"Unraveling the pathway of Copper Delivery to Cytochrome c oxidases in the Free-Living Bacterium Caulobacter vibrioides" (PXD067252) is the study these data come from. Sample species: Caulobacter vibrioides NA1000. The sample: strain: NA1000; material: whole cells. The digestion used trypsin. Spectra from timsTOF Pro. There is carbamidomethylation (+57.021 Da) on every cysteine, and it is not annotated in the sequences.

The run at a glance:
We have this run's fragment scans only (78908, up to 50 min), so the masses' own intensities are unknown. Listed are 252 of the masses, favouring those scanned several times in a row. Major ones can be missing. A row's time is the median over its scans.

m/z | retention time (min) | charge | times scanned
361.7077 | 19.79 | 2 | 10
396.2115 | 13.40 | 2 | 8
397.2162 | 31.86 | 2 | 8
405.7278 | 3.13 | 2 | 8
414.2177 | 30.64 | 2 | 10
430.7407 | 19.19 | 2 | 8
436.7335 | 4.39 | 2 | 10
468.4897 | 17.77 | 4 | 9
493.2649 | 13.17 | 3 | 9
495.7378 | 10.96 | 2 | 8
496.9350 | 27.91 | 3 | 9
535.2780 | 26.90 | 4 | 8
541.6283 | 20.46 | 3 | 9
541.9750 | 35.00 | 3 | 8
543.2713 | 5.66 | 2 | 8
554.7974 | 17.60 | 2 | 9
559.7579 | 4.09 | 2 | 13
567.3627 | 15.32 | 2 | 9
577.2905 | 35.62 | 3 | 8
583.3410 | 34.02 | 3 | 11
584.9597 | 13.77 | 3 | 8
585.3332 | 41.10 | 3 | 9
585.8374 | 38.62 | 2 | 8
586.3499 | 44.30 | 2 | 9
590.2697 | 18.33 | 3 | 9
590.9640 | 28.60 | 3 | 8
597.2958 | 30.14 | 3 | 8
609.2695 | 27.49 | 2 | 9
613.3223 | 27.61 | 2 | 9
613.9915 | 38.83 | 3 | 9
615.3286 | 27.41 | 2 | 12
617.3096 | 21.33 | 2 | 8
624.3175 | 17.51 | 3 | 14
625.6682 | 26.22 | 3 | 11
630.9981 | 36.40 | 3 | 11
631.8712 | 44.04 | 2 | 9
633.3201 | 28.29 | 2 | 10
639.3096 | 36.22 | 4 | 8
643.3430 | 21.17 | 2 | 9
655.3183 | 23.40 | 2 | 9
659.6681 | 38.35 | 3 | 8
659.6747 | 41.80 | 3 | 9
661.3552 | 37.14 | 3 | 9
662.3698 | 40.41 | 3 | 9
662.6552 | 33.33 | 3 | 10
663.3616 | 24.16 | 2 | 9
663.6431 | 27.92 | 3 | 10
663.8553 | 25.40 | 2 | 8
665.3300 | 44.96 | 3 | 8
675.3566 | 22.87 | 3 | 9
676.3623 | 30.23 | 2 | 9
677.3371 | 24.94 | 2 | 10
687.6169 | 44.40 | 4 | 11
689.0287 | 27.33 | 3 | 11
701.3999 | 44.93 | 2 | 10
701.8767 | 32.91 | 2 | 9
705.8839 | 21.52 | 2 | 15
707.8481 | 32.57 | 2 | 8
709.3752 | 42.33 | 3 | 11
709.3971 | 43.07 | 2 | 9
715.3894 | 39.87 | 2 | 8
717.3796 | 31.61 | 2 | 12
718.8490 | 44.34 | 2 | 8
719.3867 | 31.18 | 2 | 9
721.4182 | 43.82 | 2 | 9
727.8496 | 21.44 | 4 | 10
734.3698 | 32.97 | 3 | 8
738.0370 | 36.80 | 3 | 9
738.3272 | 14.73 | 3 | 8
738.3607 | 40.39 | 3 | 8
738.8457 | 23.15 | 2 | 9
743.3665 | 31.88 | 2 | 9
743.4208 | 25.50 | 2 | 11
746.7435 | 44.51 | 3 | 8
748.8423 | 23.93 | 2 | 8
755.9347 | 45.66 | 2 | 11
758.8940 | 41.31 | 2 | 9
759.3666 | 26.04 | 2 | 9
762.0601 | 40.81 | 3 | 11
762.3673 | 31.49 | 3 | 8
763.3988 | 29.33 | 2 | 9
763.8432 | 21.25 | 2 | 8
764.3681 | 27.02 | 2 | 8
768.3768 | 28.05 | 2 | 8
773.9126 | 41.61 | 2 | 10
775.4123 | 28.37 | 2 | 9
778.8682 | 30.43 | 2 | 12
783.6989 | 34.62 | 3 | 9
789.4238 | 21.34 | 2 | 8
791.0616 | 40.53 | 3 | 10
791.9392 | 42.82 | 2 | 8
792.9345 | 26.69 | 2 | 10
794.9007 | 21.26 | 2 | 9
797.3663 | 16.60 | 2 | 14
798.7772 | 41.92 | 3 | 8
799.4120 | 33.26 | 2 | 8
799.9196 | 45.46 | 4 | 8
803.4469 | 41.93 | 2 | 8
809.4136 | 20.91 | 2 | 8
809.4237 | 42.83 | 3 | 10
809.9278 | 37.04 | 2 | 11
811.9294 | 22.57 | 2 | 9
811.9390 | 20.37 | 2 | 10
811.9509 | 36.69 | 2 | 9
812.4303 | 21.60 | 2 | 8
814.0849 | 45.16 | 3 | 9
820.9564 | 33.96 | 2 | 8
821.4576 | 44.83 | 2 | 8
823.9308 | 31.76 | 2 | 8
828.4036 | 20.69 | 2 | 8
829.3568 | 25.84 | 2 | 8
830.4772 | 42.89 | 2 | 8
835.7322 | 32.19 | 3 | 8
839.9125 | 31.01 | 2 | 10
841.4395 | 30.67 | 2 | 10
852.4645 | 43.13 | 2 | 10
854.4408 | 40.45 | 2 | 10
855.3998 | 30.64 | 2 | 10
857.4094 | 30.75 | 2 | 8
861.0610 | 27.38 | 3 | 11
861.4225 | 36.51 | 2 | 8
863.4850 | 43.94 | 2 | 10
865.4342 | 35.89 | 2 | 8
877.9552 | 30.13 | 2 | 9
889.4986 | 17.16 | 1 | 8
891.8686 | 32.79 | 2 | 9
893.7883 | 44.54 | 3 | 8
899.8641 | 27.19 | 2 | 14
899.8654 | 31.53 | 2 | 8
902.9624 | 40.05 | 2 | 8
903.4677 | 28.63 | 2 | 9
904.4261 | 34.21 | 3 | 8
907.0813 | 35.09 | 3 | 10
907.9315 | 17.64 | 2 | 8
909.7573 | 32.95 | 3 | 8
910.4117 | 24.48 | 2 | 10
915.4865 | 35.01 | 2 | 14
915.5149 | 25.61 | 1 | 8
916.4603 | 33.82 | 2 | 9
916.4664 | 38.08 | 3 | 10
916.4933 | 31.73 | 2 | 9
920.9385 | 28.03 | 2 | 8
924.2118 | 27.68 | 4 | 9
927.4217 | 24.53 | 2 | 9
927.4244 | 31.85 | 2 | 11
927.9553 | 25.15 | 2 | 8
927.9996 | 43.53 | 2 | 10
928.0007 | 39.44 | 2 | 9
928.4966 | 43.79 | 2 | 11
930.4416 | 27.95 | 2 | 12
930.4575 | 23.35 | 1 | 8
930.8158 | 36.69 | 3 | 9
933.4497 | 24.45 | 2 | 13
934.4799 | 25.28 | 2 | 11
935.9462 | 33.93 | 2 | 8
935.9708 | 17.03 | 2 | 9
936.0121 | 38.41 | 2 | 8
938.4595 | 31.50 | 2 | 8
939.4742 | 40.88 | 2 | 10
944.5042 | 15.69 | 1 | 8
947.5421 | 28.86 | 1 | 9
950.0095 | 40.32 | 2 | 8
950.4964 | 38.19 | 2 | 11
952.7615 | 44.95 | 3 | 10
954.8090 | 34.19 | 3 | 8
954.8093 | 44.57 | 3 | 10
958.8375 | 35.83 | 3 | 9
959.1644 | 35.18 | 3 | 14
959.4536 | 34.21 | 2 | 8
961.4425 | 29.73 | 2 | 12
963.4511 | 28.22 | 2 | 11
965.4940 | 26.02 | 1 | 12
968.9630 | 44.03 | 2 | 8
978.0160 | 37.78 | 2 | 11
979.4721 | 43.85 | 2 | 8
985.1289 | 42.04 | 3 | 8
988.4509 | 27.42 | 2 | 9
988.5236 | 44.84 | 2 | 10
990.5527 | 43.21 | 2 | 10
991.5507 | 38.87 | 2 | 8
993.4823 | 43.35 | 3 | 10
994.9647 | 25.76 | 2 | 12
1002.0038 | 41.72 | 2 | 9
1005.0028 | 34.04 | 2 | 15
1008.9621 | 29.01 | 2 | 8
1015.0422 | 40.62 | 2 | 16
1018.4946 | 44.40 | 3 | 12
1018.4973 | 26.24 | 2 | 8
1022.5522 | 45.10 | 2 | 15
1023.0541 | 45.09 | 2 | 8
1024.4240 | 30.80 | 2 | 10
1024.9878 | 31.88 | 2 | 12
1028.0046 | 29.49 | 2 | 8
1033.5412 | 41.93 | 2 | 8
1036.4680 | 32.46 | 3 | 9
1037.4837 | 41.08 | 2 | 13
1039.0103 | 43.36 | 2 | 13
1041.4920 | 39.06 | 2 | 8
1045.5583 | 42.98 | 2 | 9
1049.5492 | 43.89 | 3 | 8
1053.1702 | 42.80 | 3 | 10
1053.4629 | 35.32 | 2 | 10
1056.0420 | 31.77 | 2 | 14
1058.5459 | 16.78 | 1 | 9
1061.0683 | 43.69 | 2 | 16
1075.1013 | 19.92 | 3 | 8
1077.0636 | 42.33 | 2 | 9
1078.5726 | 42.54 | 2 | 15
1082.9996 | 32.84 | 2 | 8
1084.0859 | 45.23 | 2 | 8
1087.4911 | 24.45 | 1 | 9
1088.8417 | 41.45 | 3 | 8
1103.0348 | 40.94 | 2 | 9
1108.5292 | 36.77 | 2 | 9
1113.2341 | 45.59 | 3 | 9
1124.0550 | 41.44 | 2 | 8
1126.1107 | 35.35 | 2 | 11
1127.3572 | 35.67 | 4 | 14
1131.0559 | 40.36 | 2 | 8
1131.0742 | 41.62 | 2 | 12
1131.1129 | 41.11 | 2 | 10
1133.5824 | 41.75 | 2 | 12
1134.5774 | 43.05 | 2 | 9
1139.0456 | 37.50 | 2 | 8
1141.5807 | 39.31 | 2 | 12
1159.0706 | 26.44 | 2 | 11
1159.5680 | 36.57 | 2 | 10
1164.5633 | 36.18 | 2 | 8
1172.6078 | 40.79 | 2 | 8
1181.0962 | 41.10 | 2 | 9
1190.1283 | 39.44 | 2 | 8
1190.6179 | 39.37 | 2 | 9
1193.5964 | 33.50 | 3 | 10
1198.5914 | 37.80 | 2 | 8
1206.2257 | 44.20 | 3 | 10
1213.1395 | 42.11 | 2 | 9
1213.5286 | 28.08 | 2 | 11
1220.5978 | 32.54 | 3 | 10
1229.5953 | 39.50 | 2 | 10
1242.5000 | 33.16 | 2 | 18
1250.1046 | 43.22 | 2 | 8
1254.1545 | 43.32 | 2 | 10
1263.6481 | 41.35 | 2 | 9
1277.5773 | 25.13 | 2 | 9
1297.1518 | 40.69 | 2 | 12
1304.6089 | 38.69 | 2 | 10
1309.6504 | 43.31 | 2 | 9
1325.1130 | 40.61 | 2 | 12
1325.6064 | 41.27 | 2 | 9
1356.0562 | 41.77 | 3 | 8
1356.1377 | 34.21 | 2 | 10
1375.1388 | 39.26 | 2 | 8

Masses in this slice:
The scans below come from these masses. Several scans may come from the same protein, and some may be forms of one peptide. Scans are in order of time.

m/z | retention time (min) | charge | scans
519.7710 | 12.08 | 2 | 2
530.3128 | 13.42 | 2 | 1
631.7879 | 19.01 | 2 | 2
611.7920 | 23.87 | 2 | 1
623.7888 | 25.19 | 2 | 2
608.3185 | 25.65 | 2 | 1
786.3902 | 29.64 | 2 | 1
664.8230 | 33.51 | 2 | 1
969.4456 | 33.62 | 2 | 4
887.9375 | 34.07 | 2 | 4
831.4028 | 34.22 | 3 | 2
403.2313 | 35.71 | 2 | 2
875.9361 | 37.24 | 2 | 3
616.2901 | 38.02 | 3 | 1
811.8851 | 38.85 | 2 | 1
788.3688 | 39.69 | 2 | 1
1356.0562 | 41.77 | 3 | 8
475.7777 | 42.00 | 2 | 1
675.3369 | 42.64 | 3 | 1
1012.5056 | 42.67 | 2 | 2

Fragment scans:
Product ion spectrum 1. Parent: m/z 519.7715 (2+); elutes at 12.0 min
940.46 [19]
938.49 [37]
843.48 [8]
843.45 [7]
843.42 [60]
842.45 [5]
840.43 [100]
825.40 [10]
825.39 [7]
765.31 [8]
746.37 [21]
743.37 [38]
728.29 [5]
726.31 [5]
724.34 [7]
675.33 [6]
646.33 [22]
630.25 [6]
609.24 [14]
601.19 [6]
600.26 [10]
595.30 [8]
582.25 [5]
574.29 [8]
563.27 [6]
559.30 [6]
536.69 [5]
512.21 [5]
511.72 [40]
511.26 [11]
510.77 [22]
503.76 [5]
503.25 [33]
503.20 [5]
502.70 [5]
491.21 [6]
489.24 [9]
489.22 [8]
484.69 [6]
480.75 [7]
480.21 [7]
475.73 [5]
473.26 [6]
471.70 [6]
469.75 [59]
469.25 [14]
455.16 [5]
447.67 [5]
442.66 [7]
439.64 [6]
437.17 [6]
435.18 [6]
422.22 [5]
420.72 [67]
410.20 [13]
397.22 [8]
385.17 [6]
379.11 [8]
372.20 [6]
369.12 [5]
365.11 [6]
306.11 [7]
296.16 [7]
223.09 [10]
Proposed sequence: TPPPSGAQGAR, probability 0.99
Source protein: PiuB-related membrane protein (CCNA_03616, A0A0H3CDU1)
Fragment ions:
- b3, 296.16
- y8^2, 372.20
- y9^2, 420.72
- y10^2, 469.25
- precursor-18^2, 510.77
- precursor-17^2, 511.26
- y6, 559.30
- y7, 646.33
- y8, 743.37
- y9, 840.43

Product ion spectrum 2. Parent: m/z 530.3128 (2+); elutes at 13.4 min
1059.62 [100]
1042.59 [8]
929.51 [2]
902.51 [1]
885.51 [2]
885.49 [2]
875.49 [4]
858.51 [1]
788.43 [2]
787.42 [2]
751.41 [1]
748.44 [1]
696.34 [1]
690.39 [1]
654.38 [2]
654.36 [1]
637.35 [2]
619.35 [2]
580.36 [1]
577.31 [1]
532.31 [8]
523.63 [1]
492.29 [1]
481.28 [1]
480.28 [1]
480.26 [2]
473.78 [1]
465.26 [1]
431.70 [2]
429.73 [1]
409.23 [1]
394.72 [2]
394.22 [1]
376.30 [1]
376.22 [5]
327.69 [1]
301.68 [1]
Proposed sequence: LAAPARPAHR, probability 0.90
Source protein: PiuB-related membrane protein (CCNA_03616, A0A0H3CDU1)
Fragment ions:
- y7-17^2, 394.22
- y8-17^2, 429.73
- y9-17^2, 465.26
- y4, 480.26
- b6, 580.36
- y5-17, 619.35
- b8, 748.44
- y7-17, 787.42
- y8, 875.49
- b9, 885.51
- y9-17, 929.51
- precursor, 1059.62

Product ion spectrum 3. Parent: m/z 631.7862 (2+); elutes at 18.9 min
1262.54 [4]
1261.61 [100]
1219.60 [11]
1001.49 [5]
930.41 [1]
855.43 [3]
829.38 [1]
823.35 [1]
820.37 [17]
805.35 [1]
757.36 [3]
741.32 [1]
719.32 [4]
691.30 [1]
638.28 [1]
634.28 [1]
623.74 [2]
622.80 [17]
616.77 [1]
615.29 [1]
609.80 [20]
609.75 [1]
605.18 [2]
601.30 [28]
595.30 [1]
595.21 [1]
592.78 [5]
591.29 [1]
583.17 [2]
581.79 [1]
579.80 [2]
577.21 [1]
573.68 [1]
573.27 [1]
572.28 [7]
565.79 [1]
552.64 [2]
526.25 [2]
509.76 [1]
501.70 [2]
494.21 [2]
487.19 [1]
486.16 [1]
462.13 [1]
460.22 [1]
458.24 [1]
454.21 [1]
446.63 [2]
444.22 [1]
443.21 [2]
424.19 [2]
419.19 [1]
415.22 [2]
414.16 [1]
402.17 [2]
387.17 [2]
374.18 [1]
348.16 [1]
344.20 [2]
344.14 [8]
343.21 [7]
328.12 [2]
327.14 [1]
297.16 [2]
Proposed sequence: EDVVTM(+15.99)GGDPAR, probability 0.99
Source protein: Aspartyl/glutamyl-tRNA(Asn/Gln) amidotransferase subunit C (gatC, B8GZJ6)
Fragment ions:
- y3, 343.21
- b3, 344.14
- y8-17^2, 402.17
- a4, 415.22
- b4, 443.21
- y4, 458.24
- y9^2, 460.22
- y10^2, 509.76
- b5-18, 526.25
- y6, 572.28
- b6, 691.30
- y7, 719.32
- b8, 805.35
- y8, 820.37
- y9-64, 855.43

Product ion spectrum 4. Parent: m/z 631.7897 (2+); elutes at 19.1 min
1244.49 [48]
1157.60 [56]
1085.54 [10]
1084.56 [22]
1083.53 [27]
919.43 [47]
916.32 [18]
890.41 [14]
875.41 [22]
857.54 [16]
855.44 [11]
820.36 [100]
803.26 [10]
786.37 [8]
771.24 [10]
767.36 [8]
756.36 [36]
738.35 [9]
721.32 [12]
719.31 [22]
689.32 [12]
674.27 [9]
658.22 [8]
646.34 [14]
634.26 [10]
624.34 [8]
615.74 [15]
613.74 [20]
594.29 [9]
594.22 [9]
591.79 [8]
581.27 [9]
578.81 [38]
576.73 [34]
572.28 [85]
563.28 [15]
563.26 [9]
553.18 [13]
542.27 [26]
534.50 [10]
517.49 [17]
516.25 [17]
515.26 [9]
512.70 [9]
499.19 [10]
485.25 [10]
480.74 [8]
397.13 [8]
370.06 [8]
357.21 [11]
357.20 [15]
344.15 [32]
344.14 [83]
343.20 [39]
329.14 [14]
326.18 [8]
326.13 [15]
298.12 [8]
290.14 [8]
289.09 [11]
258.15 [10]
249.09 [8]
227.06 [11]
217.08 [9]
The same precursor as scan 3 and at about the same time. The peaks in common include scan 3's b3, y6, y7 and y8.
Proposed sequence: EDVVTM(+15.99)GGDPAR, probability 0.90
Source protein: Aspartyl/glutamyl-tRNA(Asn/Gln) amidotransferase subunit C (gatC, B8GZJ6)
Fragment ions:
- a2, 217.08
- b2-18, 227.06
- b3-18, 326.13
- b3, 344.14
- y5, 515.26
- y6, 572.28
- y7, 719.31
- y8-64, 756.36
- y8, 820.36
- y9, 919.43

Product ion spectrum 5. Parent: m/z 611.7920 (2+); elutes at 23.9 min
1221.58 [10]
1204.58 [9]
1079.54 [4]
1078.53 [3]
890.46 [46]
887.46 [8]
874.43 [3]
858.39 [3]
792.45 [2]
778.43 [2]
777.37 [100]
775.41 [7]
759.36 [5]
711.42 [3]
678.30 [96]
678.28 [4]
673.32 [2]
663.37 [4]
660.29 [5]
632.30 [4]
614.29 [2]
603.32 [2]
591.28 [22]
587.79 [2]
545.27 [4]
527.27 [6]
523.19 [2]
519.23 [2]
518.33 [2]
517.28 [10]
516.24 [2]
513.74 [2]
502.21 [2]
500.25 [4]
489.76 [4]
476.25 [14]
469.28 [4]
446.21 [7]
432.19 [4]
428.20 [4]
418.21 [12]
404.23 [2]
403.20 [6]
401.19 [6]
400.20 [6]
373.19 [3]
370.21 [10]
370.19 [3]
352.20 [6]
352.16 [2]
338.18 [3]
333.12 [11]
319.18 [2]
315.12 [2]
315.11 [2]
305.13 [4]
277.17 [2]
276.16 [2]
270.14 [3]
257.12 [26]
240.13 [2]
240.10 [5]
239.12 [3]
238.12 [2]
Proposed sequence: GSGMIVSDAETR, probability 0.99
Source protein: Probable nicotinate-nucleotide adenylyltransferase (nadD, A0A0H3CBV3)
Fragment ions:
- a4, 305.13
- b4-18, 315.11
- b4, 333.12
- a5, 418.21
- b5-18, 428.20
- b5, 446.21
- y4, 476.25
- a6, 517.28
- b6-18, 527.27
- b6, 545.27
- y5, 591.28
- b7-18, 614.29
- b7, 632.30
- y6-18, 660.29
- y6, 678.30
- y7-18, 759.36
- y7, 777.37
- y8, 890.46
- y10, 1078.53
- y10 isotope, 1079.54

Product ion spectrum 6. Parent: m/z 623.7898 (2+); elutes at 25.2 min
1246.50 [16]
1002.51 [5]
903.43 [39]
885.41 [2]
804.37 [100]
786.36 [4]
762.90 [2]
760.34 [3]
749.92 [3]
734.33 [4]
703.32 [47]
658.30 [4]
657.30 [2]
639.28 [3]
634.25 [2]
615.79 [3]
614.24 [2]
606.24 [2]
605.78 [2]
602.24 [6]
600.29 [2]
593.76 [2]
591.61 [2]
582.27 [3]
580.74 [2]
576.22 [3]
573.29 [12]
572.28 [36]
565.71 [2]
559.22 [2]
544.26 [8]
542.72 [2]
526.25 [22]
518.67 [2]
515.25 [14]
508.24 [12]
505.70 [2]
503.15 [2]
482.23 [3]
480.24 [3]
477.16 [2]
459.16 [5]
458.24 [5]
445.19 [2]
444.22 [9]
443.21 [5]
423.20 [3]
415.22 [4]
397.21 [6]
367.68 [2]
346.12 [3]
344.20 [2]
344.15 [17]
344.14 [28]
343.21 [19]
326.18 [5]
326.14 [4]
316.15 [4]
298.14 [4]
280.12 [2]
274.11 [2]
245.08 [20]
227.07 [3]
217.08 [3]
Against scan 3, the neutral mass is about 15.99 Da lighter. Shared peaks include scan 3's b3, b4, y3, y4 and y6. Moved by the same mass: scan 3's y7 to 703.32, y8 to 804.37.
Proposed sequence: EDVVTMGGDPAR, probability 0.99
Source protein: Aspartyl/glutamyl-tRNA(Asn/Gln) amidotransferase subunit C (gatC, B8GZJ6)
Fragment ions:
- a2, 217.08
- b2-18, 227.07
- b2, 245.08
- a3, 316.15
- b3-18, 326.14
- y3-17, 326.18
- y3, 343.21
- b3, 344.14
- a4, 415.22
- b4, 443.21
- y4, 458.24
- y5, 515.25
- b5-18, 526.25
- b5, 544.26
- y6, 572.28
- b6-18, 657.30
- y7, 703.32
- y8-18, 786.36
- y8, 804.37
- y9-18, 885.41
- y9, 903.43
- y10, 1002.51

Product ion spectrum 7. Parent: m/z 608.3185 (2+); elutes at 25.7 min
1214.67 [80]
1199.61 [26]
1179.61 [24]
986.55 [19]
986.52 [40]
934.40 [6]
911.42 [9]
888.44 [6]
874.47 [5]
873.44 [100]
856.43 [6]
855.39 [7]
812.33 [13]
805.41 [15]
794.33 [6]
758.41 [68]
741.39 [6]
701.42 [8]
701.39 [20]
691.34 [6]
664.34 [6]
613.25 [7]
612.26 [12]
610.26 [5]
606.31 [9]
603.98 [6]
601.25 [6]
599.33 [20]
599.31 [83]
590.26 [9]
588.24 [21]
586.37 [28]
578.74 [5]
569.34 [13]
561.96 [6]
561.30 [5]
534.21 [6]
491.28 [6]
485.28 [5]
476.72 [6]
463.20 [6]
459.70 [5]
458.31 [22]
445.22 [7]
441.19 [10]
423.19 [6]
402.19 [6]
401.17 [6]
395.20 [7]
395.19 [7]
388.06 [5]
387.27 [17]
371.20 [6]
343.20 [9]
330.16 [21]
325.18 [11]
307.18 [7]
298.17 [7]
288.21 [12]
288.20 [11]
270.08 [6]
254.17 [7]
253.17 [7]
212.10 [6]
Proposed sequence: QTIDGDQAVLR, probability 0.99
Source protein: histidine kinase (CCNA_02587, A0A0H3CAX2)
Fragment ions:
- b2-18, 212.10
- y2, 288.21
- b3-18, 325.18
- TID internal, 330.16
- b3, 343.20
- y7-17^2, 371.20
- y3, 387.27
- IDGD internal, 401.17
- b4-17, 441.19
- y4, 458.31
- y5-17, 569.34
- y5, 586.37
- precursor-18^2, 599.31
- b6-18, 612.26
- b6-17, 613.25
- y6, 701.39
- y7-17, 741.39
- y7, 758.41
- y8-17, 856.43
- y8, 873.44
- b9-17, 911.42
- y9, 986.52

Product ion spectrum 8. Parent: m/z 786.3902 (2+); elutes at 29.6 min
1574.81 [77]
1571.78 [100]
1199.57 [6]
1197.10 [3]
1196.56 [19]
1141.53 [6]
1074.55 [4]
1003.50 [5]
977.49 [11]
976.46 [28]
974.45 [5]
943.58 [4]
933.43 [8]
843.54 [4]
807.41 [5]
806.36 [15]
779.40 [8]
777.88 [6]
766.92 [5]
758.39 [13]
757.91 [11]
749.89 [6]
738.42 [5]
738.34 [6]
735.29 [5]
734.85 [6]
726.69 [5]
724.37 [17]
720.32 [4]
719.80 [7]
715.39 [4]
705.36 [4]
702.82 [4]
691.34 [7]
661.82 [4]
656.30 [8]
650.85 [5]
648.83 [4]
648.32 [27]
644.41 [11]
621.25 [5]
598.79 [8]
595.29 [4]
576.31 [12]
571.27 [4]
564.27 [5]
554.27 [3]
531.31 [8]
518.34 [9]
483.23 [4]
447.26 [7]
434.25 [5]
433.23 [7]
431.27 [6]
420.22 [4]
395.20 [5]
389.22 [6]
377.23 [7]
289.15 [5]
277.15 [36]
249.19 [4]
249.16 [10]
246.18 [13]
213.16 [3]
Proposed sequence: YLVGYGLDDEGKSR, probability 0.90
Source protein: Hypoxanthine-guanine phosphoribosyltransferase (CCNA_02297, A0A0H3CA25)
Fragment ions:
- a2, 249.16
- b2, 277.15
- y5, 576.31
- y11^2, 598.79
- y12^2, 648.32
- y6, 691.34
- precursor-17^2, 777.88
- y7, 806.36
- y9, 976.46
- y11, 1196.56
- precursor, 1571.78

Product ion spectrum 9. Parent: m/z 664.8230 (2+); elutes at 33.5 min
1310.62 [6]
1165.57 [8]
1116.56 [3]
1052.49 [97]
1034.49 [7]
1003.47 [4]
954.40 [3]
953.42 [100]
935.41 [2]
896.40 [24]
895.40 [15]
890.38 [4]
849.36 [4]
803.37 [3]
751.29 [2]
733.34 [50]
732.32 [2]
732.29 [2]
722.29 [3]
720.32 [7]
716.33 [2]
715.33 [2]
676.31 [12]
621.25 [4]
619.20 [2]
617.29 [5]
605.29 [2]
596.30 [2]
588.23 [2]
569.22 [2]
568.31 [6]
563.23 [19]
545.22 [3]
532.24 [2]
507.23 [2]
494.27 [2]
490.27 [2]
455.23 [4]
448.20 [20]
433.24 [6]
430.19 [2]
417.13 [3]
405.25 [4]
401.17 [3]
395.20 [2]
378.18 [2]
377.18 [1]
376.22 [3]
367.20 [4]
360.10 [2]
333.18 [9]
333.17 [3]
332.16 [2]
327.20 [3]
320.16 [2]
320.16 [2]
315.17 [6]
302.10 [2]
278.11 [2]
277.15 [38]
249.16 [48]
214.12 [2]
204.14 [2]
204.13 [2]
Compared with scan 8, this peptide measures about 243.13 Da lighter. Shared peaks include that scan's b2. Shifted by that mass: scan 8's y5 to 333.18 (y3 here), y6 to 448.20 (y4 here), y7 to 563.23 (y5 here), y9 to 733.34 (y7 here), y11 to 953.42 (y9 here).
Proposed sequence: YLVGYGLDDEGK, probability 0.99
Source protein: Hypoxanthine-guanine phosphoribosyltransferase (CCNA_02297, A0A0H3CA25)
Fragment ions:
- y2, 204.14
- a2, 249.16
- b2, 277.15
- GYG internal, 278.11
- DEG internal, 302.10
- y3-18, 315.17
- y3, 333.18
- DDE internal, 360.10
- b3, 376.22
- VGYG internal, 377.18
- GLDD internal, 401.17
- a4, 405.25
- y4-18, 430.19
- b4, 433.24
- y4, 448.20
- y5-18, 545.22
- y5, 563.23
- a5, 568.31
- b5, 596.30
- y6, 676.31
- y7-18, 715.33
- y7, 733.34
- y8, 896.40
- y9-18, 935.41
- y9, 953.42
- y10-18, 1034.49
- y10, 1052.49
- y11, 1165.57

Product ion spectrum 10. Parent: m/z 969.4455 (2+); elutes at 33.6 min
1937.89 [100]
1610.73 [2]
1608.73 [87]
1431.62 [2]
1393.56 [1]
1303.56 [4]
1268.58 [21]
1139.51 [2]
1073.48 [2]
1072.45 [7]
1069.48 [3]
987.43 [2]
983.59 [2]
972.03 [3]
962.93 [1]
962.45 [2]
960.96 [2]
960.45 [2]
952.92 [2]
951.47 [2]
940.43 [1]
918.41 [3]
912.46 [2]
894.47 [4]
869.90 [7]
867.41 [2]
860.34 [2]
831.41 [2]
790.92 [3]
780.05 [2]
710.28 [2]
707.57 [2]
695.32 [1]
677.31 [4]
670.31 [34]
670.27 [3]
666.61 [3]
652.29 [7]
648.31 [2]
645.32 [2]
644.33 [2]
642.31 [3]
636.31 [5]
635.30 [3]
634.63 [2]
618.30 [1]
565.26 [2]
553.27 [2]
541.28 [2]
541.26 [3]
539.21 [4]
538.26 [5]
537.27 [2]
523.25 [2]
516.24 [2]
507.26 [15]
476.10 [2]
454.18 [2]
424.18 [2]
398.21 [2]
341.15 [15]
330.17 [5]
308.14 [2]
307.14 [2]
Proposed sequence: SLEPGGEPVSADYESLCK, probability 0.90
Source protein: histidine kinase (CCNA_02587, A0A0H3CAX2)
Fragment ions:
- y2, 307.14
- b3, 330.17
- EPGG internal, 341.15
- y4, 507.26
- b6-18, 523.25
- b6, 541.26
- y5-18, 618.30
- y5, 636.31
- a7, 642.31
- b7-18, 652.29
- b7, 670.31
- precursor-18^2, 960.45
- y9, 1072.45
- b12, 1139.51
- y11, 1268.58
- b14, 1431.62
- y15, 1608.73

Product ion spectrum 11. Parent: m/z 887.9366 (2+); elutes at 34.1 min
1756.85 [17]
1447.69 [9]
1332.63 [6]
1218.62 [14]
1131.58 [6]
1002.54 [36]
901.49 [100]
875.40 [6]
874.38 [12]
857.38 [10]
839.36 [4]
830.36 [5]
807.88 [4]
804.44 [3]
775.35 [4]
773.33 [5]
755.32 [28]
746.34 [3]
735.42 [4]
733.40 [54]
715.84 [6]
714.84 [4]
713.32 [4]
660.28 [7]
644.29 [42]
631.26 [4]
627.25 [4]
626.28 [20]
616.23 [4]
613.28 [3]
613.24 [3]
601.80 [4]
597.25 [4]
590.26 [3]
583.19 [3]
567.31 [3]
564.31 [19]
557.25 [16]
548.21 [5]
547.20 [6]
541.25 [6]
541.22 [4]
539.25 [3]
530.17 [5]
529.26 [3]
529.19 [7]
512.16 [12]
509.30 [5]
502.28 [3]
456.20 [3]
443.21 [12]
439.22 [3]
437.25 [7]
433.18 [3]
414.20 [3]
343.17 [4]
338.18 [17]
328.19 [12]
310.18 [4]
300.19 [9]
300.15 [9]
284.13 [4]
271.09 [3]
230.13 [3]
Proposed sequence: (+42.01)-TAIDNSETPAPAGAVYR, probability 0.99
Source protein: PiuB-related membrane protein (CCNA_03616, A0A0H3CDU1)
Fragment ions:
- AID internal, 300.15
- a3, 300.19
- b3-18, 310.18
- b3, 328.19
- y2, 338.18
- AIDN internal, 414.20
- y3, 437.25
- b4, 443.21
- a5, 529.26
- b5-18, 539.25
- b5, 557.25
- b6-18, 626.28
- b6-17, 627.25
- b6, 644.29
- y14-17^2, 715.84
- y7, 733.40
- b7-18, 755.32
- b7, 773.33
- y8, 804.44
- y16-17^2, 807.88
- b8, 874.38
- y9, 901.49
- y10, 1002.54
- y11, 1131.58
- y12, 1218.62
- y13, 1332.63
- y14, 1447.69

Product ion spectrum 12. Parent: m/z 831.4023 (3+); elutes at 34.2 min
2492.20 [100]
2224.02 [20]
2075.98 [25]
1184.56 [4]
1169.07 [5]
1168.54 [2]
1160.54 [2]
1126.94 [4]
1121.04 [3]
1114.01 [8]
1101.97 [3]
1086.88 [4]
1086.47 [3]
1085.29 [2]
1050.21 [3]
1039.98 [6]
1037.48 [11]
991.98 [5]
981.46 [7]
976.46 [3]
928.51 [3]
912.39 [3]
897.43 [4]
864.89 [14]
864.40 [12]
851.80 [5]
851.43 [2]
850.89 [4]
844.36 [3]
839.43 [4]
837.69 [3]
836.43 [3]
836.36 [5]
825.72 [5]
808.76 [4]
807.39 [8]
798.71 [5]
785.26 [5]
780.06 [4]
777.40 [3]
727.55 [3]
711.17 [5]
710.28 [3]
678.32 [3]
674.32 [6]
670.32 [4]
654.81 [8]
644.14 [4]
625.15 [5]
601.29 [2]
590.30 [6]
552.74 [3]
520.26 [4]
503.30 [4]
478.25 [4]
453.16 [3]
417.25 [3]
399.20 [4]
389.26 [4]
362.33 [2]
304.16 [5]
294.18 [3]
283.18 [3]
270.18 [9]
Proposed sequence: VGLFGGSFNPAHEGHAHVAETAMR, probability 0.90
Source protein: Probable nicotinate-nucleotide adenylyltransferase (nadD, A0A0H3CBV3)
Fragment ions:
- b3, 270.18
- a4, 389.26
- b4, 417.25
- y4, 478.25
- y11^2, 590.30
- y12^2, 654.81
- y6, 678.32
- y7, 777.40
- y15^2, 807.39
- precursor-17^3, 825.72
- y16^2, 864.40
- y16^2 isotope, 864.89
- y8-17, 897.43
- y18^2, 981.46
- y22^2, 1168.54
- y20, 2075.98
- precursor, 2492.20

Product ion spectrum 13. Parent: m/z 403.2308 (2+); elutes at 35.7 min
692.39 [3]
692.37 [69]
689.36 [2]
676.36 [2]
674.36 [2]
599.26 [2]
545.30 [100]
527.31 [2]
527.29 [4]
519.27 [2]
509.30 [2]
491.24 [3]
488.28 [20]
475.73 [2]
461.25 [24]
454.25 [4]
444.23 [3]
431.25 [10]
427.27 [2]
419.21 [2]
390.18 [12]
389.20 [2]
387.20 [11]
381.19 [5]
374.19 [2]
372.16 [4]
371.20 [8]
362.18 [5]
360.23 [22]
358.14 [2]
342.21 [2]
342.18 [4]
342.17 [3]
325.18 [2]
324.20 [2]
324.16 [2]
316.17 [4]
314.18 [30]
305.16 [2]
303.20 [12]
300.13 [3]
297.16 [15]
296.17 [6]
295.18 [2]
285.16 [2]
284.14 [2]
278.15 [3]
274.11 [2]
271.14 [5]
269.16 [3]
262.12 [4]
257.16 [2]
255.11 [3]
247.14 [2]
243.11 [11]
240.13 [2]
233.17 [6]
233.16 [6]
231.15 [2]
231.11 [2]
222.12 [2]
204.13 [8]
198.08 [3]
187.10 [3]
Proposed sequence: unassigned

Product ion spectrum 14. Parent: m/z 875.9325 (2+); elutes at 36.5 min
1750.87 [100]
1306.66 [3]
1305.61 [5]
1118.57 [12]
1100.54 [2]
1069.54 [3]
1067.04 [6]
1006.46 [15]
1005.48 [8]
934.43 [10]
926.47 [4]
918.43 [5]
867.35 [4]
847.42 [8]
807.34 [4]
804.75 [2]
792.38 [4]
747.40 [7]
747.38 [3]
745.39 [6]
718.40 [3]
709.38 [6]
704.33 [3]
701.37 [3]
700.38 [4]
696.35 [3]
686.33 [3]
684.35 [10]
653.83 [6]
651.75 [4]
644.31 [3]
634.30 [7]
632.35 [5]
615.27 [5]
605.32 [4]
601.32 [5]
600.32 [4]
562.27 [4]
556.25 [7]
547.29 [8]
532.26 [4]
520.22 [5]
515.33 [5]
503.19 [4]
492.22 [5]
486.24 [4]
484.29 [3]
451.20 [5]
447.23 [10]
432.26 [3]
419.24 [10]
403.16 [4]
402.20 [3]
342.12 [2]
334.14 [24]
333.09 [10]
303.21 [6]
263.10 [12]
Proposed sequence: FDALWLASYHDERK, probability 0.99
Source protein: Hypoxanthine-guanine phosphoribosyltransferase (CCNA_02297, A0A0H3CA25)
Fragment ions:
- b2, 263.10
- y2, 303.21
- b3, 334.14
- y3, 432.26
- b4, 447.23
- DALW internal, 486.24
- SYHD internal, 503.19
- y4, 547.29
- y10-17^2, 644.31
- y5, 684.35
- y11^2, 709.38
- y6, 847.42
- y7, 934.43
- y8, 1005.48
- y9-18, 1100.54
- y9, 1118.57
- precursor, 1750.87

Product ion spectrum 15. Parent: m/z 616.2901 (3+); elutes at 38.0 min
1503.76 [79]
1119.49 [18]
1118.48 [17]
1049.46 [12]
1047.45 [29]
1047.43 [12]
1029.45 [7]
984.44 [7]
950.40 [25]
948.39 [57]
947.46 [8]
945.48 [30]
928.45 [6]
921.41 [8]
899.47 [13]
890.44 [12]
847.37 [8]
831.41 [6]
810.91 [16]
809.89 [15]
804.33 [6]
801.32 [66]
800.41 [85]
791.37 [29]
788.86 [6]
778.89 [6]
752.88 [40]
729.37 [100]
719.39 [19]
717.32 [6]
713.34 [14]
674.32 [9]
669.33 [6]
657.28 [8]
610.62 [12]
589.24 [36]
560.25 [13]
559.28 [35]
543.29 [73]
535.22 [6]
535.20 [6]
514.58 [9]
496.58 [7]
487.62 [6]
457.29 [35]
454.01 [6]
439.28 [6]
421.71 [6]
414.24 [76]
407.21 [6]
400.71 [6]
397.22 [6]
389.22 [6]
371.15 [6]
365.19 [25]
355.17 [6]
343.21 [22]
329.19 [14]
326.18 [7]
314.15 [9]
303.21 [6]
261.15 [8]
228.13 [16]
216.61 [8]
Proposed sequence: DRGMEPDFVAWEAPAR, probability 0.99
Source protein: Hypoxanthine-guanine phosphoribosyltransferase (CCNA_02297, A0A0H3CA25)
Fragment ions:
- y3-17, 326.18
- y3, 343.21
- y6^2, 365.19
- y4-17, 397.22
- y7^2, 400.71
- y4, 414.24
- y5, 543.29
- b5, 589.24
- precursor-17^3, 610.62
- b12^2, 717.32
- y6, 729.37
- y7, 800.41
- b7, 801.32
- y8, 899.47
- b8, 948.39
- b9-18, 1029.45
- b9, 1047.45
- b10, 1118.48
- b10 isotope, 1119.49

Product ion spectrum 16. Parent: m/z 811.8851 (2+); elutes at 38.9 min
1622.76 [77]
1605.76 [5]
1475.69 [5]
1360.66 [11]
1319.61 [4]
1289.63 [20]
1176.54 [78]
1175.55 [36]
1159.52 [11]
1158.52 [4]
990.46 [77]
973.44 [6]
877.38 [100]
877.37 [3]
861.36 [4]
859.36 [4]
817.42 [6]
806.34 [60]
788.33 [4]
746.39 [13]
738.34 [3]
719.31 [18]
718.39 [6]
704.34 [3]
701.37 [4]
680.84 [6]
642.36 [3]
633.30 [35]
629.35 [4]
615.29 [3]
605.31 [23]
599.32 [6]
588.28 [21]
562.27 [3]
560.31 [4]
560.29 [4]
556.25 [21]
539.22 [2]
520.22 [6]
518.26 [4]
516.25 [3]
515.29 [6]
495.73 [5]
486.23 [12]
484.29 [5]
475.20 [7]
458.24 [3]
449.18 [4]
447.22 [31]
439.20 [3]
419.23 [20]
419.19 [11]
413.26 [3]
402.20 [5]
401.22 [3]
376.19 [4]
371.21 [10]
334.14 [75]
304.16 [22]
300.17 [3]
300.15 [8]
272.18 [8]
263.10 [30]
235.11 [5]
Compared with scan 14, this peptide measures about 128.09 Da lighter. The peaks in common include that scan's b2, b3 and b4. Shifted by that mass: that scan's y3 to 304.16 (y2 here), y4 to 419.19 (y3 here), y5 to 556.25 (y4 here), y6 to 719.31 (y5 here), y7 to 806.34 (y6 here).
Proposed sequence: FDALWLASYHDER, probability 0.99
Source protein: Hypoxanthine-guanine phosphoribosyltransferase (CCNA_02297, A0A0H3CA25)
Fragment ions:
- a2, 235.11
- b2, 263.10
- LW-28 internal, 272.18
- DAL internal, 300.15
- LW internal, 300.17
- y2, 304.16
- b3, 334.14
- ALW internal, 371.21
- LWL internal, 413.26
- y3, 419.19
- a4, 419.23
- b4, 447.22
- WLAS internal, 458.24
- ALWL internal, 484.29
- DALW internal, 486.23
- y8^2, 495.73
- y4-17, 539.22
- y4, 556.25
- a5, 605.31
- b5-18, 615.29
- b5, 633.30
- y11^2, 680.84
- a6, 718.39
- y5, 719.31
- y12^2, 738.34
- b6, 746.39
- y6-18, 788.33
- y6, 806.34
- b7, 817.42
- y7, 877.38
- y8-17, 973.44
- y8, 990.46
- y9-17, 1159.52
- y9, 1176.54
- y10, 1289.63
- b11, 1319.61
- y11, 1360.66
- y12, 1475.69
- precursor, 1622.76

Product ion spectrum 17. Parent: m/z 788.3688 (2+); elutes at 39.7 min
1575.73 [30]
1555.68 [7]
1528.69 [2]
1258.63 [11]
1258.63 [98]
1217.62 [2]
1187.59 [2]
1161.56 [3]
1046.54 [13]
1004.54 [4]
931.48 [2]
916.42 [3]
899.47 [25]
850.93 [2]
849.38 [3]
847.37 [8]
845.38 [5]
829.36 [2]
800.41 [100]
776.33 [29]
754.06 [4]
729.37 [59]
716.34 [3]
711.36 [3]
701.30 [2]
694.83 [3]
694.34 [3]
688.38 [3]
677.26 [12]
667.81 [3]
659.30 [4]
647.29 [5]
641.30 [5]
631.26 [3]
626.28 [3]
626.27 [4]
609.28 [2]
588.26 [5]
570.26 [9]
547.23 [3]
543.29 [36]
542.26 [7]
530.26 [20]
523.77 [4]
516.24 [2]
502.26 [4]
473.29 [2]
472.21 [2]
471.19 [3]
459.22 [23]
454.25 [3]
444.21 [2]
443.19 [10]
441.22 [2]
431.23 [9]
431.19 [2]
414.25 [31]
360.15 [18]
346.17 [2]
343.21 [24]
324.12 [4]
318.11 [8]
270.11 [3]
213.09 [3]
Compared with scan 15, this peptide measures about 271.13 Da lighter. The peaks in common include scan 15's y3, y4, y5, y6, y7 and y8. Shifted by that mass: scan 15's b5 to 318.11 (b3 here), b8 to 677.26 (b6 here), b9 to 776.33 (b7 here), b10 to 847.37 (b8 here).
Proposed sequence: GMEPDFVAWEAPAR, probability 0.99
Source protein: Hypoxanthine-guanine phosphoribosyltransferase (CCNA_02297, A0A0H3CA25)
Fragment ions:
- PD internal, 213.09
- b3, 318.11
- y3, 343.21
- PDF internal, 360.15
- y4, 414.25
- PDFV internal, 459.22
- y9^2, 523.77
- PDFVA internal, 530.26
- y5, 543.29
- b6, 677.26
- y12^2, 694.34
- y6-18, 711.36
- PDFVAW internal, 716.34
- y6, 729.37
- b7, 776.33
- y7, 800.41
- b8-18, 829.36
- b8, 847.37
- y8, 899.47
- y9, 1046.54
- y10, 1161.56
- y11, 1258.63
- precursor, 1575.73

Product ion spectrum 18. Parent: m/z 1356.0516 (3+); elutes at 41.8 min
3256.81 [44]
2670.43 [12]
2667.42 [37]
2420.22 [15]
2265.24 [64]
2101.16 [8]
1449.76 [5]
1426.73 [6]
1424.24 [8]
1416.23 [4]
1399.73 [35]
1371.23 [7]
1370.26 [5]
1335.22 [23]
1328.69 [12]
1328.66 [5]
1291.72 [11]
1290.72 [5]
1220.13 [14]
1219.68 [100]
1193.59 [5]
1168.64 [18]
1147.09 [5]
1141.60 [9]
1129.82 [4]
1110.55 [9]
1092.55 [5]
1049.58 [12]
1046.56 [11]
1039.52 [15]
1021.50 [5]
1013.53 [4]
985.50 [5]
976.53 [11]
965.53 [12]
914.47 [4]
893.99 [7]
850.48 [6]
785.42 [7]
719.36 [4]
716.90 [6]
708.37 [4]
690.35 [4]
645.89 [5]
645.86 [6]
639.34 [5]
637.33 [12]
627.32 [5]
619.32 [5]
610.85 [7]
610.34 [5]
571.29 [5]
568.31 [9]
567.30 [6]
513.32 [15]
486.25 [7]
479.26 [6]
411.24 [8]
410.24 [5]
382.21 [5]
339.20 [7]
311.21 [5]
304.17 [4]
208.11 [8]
Proposed sequence: not identified

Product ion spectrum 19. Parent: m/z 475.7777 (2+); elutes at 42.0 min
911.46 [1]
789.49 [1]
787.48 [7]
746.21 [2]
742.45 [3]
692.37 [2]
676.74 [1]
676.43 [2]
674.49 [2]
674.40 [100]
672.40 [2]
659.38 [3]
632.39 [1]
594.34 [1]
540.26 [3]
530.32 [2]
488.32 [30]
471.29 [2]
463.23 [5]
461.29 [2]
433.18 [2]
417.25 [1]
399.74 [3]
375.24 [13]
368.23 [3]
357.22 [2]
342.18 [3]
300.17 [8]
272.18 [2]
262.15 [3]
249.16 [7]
Proposed sequence: YLWLLSR, probability 0.99
Source protein: Outer membrane lipoprotein Blc (CCNA_03592, A0A0H3CCL7)
Fragment ions:
- a2, 249.16
- y2, 262.15
- y3-18, 357.22
- b3, 463.23
- y4-17, 471.29
- y4, 488.32
- y5, 674.40
- y6, 787.48

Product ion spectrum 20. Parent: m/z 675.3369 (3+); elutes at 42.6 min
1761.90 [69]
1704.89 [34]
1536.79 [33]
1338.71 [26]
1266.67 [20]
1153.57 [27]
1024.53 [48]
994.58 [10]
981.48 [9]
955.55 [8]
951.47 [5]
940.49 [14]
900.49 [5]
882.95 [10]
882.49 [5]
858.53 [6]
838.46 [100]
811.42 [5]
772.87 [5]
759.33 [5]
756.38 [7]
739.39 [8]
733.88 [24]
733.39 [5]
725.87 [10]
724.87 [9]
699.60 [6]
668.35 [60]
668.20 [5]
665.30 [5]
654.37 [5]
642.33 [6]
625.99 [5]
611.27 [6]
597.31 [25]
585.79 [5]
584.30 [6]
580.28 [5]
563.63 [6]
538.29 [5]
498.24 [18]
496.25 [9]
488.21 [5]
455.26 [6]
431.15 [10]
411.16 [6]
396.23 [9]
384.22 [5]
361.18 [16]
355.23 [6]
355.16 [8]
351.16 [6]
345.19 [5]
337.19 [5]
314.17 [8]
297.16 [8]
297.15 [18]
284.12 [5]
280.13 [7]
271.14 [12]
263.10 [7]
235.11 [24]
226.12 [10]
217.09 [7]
Proposed sequence: DFGPAAQAIEWGIAVHEGR, probability 0.99
Source protein: PiuB-related membrane protein (CCNA_03616, A0A0H3CDU1)
Fragment ions:
- GPA internal, 226.12
- a2, 235.11
- b2, 263.10
- AAQ internal, 271.14
- GPAA internal, 297.16
- AIE internal, 314.17
- y3, 361.18
- b5, 488.21
- y4, 498.24
- y5-17, 580.28
- y5, 597.31
- y6, 668.35
- y13-17^2, 724.87
- y13^2, 733.39
- y8, 838.46
- y9, 1024.53
- y10, 1153.57
- y11, 1266.67
- y14, 1536.79
- y16, 1704.89
- y17, 1761.90

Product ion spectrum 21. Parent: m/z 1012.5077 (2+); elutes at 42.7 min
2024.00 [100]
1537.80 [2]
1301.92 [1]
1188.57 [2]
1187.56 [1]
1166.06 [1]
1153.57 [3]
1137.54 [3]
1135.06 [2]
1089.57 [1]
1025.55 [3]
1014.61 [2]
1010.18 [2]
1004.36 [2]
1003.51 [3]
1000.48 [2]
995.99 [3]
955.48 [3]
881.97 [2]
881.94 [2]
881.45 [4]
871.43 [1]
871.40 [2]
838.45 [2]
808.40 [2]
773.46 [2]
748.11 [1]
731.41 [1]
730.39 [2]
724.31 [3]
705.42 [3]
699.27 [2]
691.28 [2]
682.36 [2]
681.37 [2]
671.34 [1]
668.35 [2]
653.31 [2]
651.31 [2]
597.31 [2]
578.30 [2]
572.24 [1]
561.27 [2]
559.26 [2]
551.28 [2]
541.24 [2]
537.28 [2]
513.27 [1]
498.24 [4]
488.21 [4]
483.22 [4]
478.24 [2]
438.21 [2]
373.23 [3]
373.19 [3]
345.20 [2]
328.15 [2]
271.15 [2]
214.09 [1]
The same neutral mass as scan 20, in a different charge state and at about the same time. Recurring here: that scan's b5, y4, y5, y6, y8 and y10.
Proposed sequence: DFGPAAQAIEWGIAVHEGR, probability 0.99
Source protein: PiuB-related membrane protein (CCNA_03616, A0A0H3CDU1)
Fragment ions:
- b5, 488.21
- y4, 498.24
- b6-18, 541.24
- b6, 559.26
- y5, 597.31
- y6-17, 651.31
- y6, 668.35
- y8, 838.45
- b9, 871.43
- y17^2, 881.45
- b10, 1000.48
- precursor-18^2, 1003.51
- y10, 1153.57
- precursor, 2024.00

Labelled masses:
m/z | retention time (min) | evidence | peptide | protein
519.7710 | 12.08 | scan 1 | TPPPSGAQGAR | PiuB-related membrane protein (A0A0H3CDU1)
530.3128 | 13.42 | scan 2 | LAAPARPAHR | PiuB-related membrane protein (A0A0H3CDU1)
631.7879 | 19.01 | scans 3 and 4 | EDVVTM(+15.99)GGDPAR | gatC
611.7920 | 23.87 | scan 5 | GSGMIVSDAETR | nadD
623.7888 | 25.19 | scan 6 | EDVVTMGGDPAR | gatC
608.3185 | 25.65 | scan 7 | QTIDGDQAVLR | histidine kinase (A0A0H3CAX2)
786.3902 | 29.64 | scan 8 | YLVGYGLDDEGKSR | Hypoxanthine-guanine phosphoribosyltransferase (A0A0H3CA25)
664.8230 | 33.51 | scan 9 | YLVGYGLDDEGK | Hypoxanthine-guanine phosphoribosyltransferase (A0A0H3CA25)
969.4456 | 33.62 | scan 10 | SLEPGGEPVSADYESLCK | histidine kinase (A0A0H3CAX2)
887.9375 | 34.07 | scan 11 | (+42.01)-TAIDNSETPAPAGAVYR | PiuB-related membrane protein (A0A0H3CDU1)
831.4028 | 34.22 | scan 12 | VGLFGGSFNPAHEGHAHVAETAMR | nadD
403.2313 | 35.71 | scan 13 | unassigned | -
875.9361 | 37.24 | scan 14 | FDALWLASYHDERK | Hypoxanthine-guanine phosphoribosyltransferase (A0A0H3CA25)
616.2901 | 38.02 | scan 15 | DRGMEPDFVAWEAPAR | Hypoxanthine-guanine phosphoribosyltransferase (A0A0H3CA25)
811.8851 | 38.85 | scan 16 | FDALWLASYHDER | Hypoxanthine-guanine phosphoribosyltransferase (A0A0H3CA25)
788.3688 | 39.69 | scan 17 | GMEPDFVAWEAPAR | Hypoxanthine-guanine phosphoribosyltransferase (A0A0H3CA25)
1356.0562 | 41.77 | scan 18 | unassigned | -
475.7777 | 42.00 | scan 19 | YLWLLSR | Outer membrane lipoprotein Blc (A0A0H3CCL7)
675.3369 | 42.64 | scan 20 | DFGPAAQAIEWGIAVHEGR | PiuB-related membrane protein (A0A0H3CDU1)
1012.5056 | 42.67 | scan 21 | DFGPAAQAIEWGIAVHEGR | PiuB-related membrane protein (A0A0H3CDU1)

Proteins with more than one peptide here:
- Scans 1, 2, 11, 20 and 21: 4 peptides of PiuB-related membrane protein (CCNA_03616, A0A0H3CDU1). These scans cover residues 2-18, 265-275, 356-374 and 415-424 of its 470 residues.
- Scans 5 and 12: 2 peptides of Probable nicotinate-nucleotide adenylyltransferase (nadD, A0A0H3CBV3). These scans cover residues 31-54 and 93-104 of its 216 residues.
- Scans 7 and 10: 2 peptides of histidine kinase (CCNA_02587, A0A0H3CAX2). These scans cover residues 165-182 and 376-386 of its 605 residues.
- Scans 8, 9, 14, 15, 16 and 17: 6 peptides of Hypoxanthine-guanine phosphoribosyltransferase (CCNA_02297, A0A0H3CA25). These scans cover residues 81-94 and 155-184 of its 193 residues.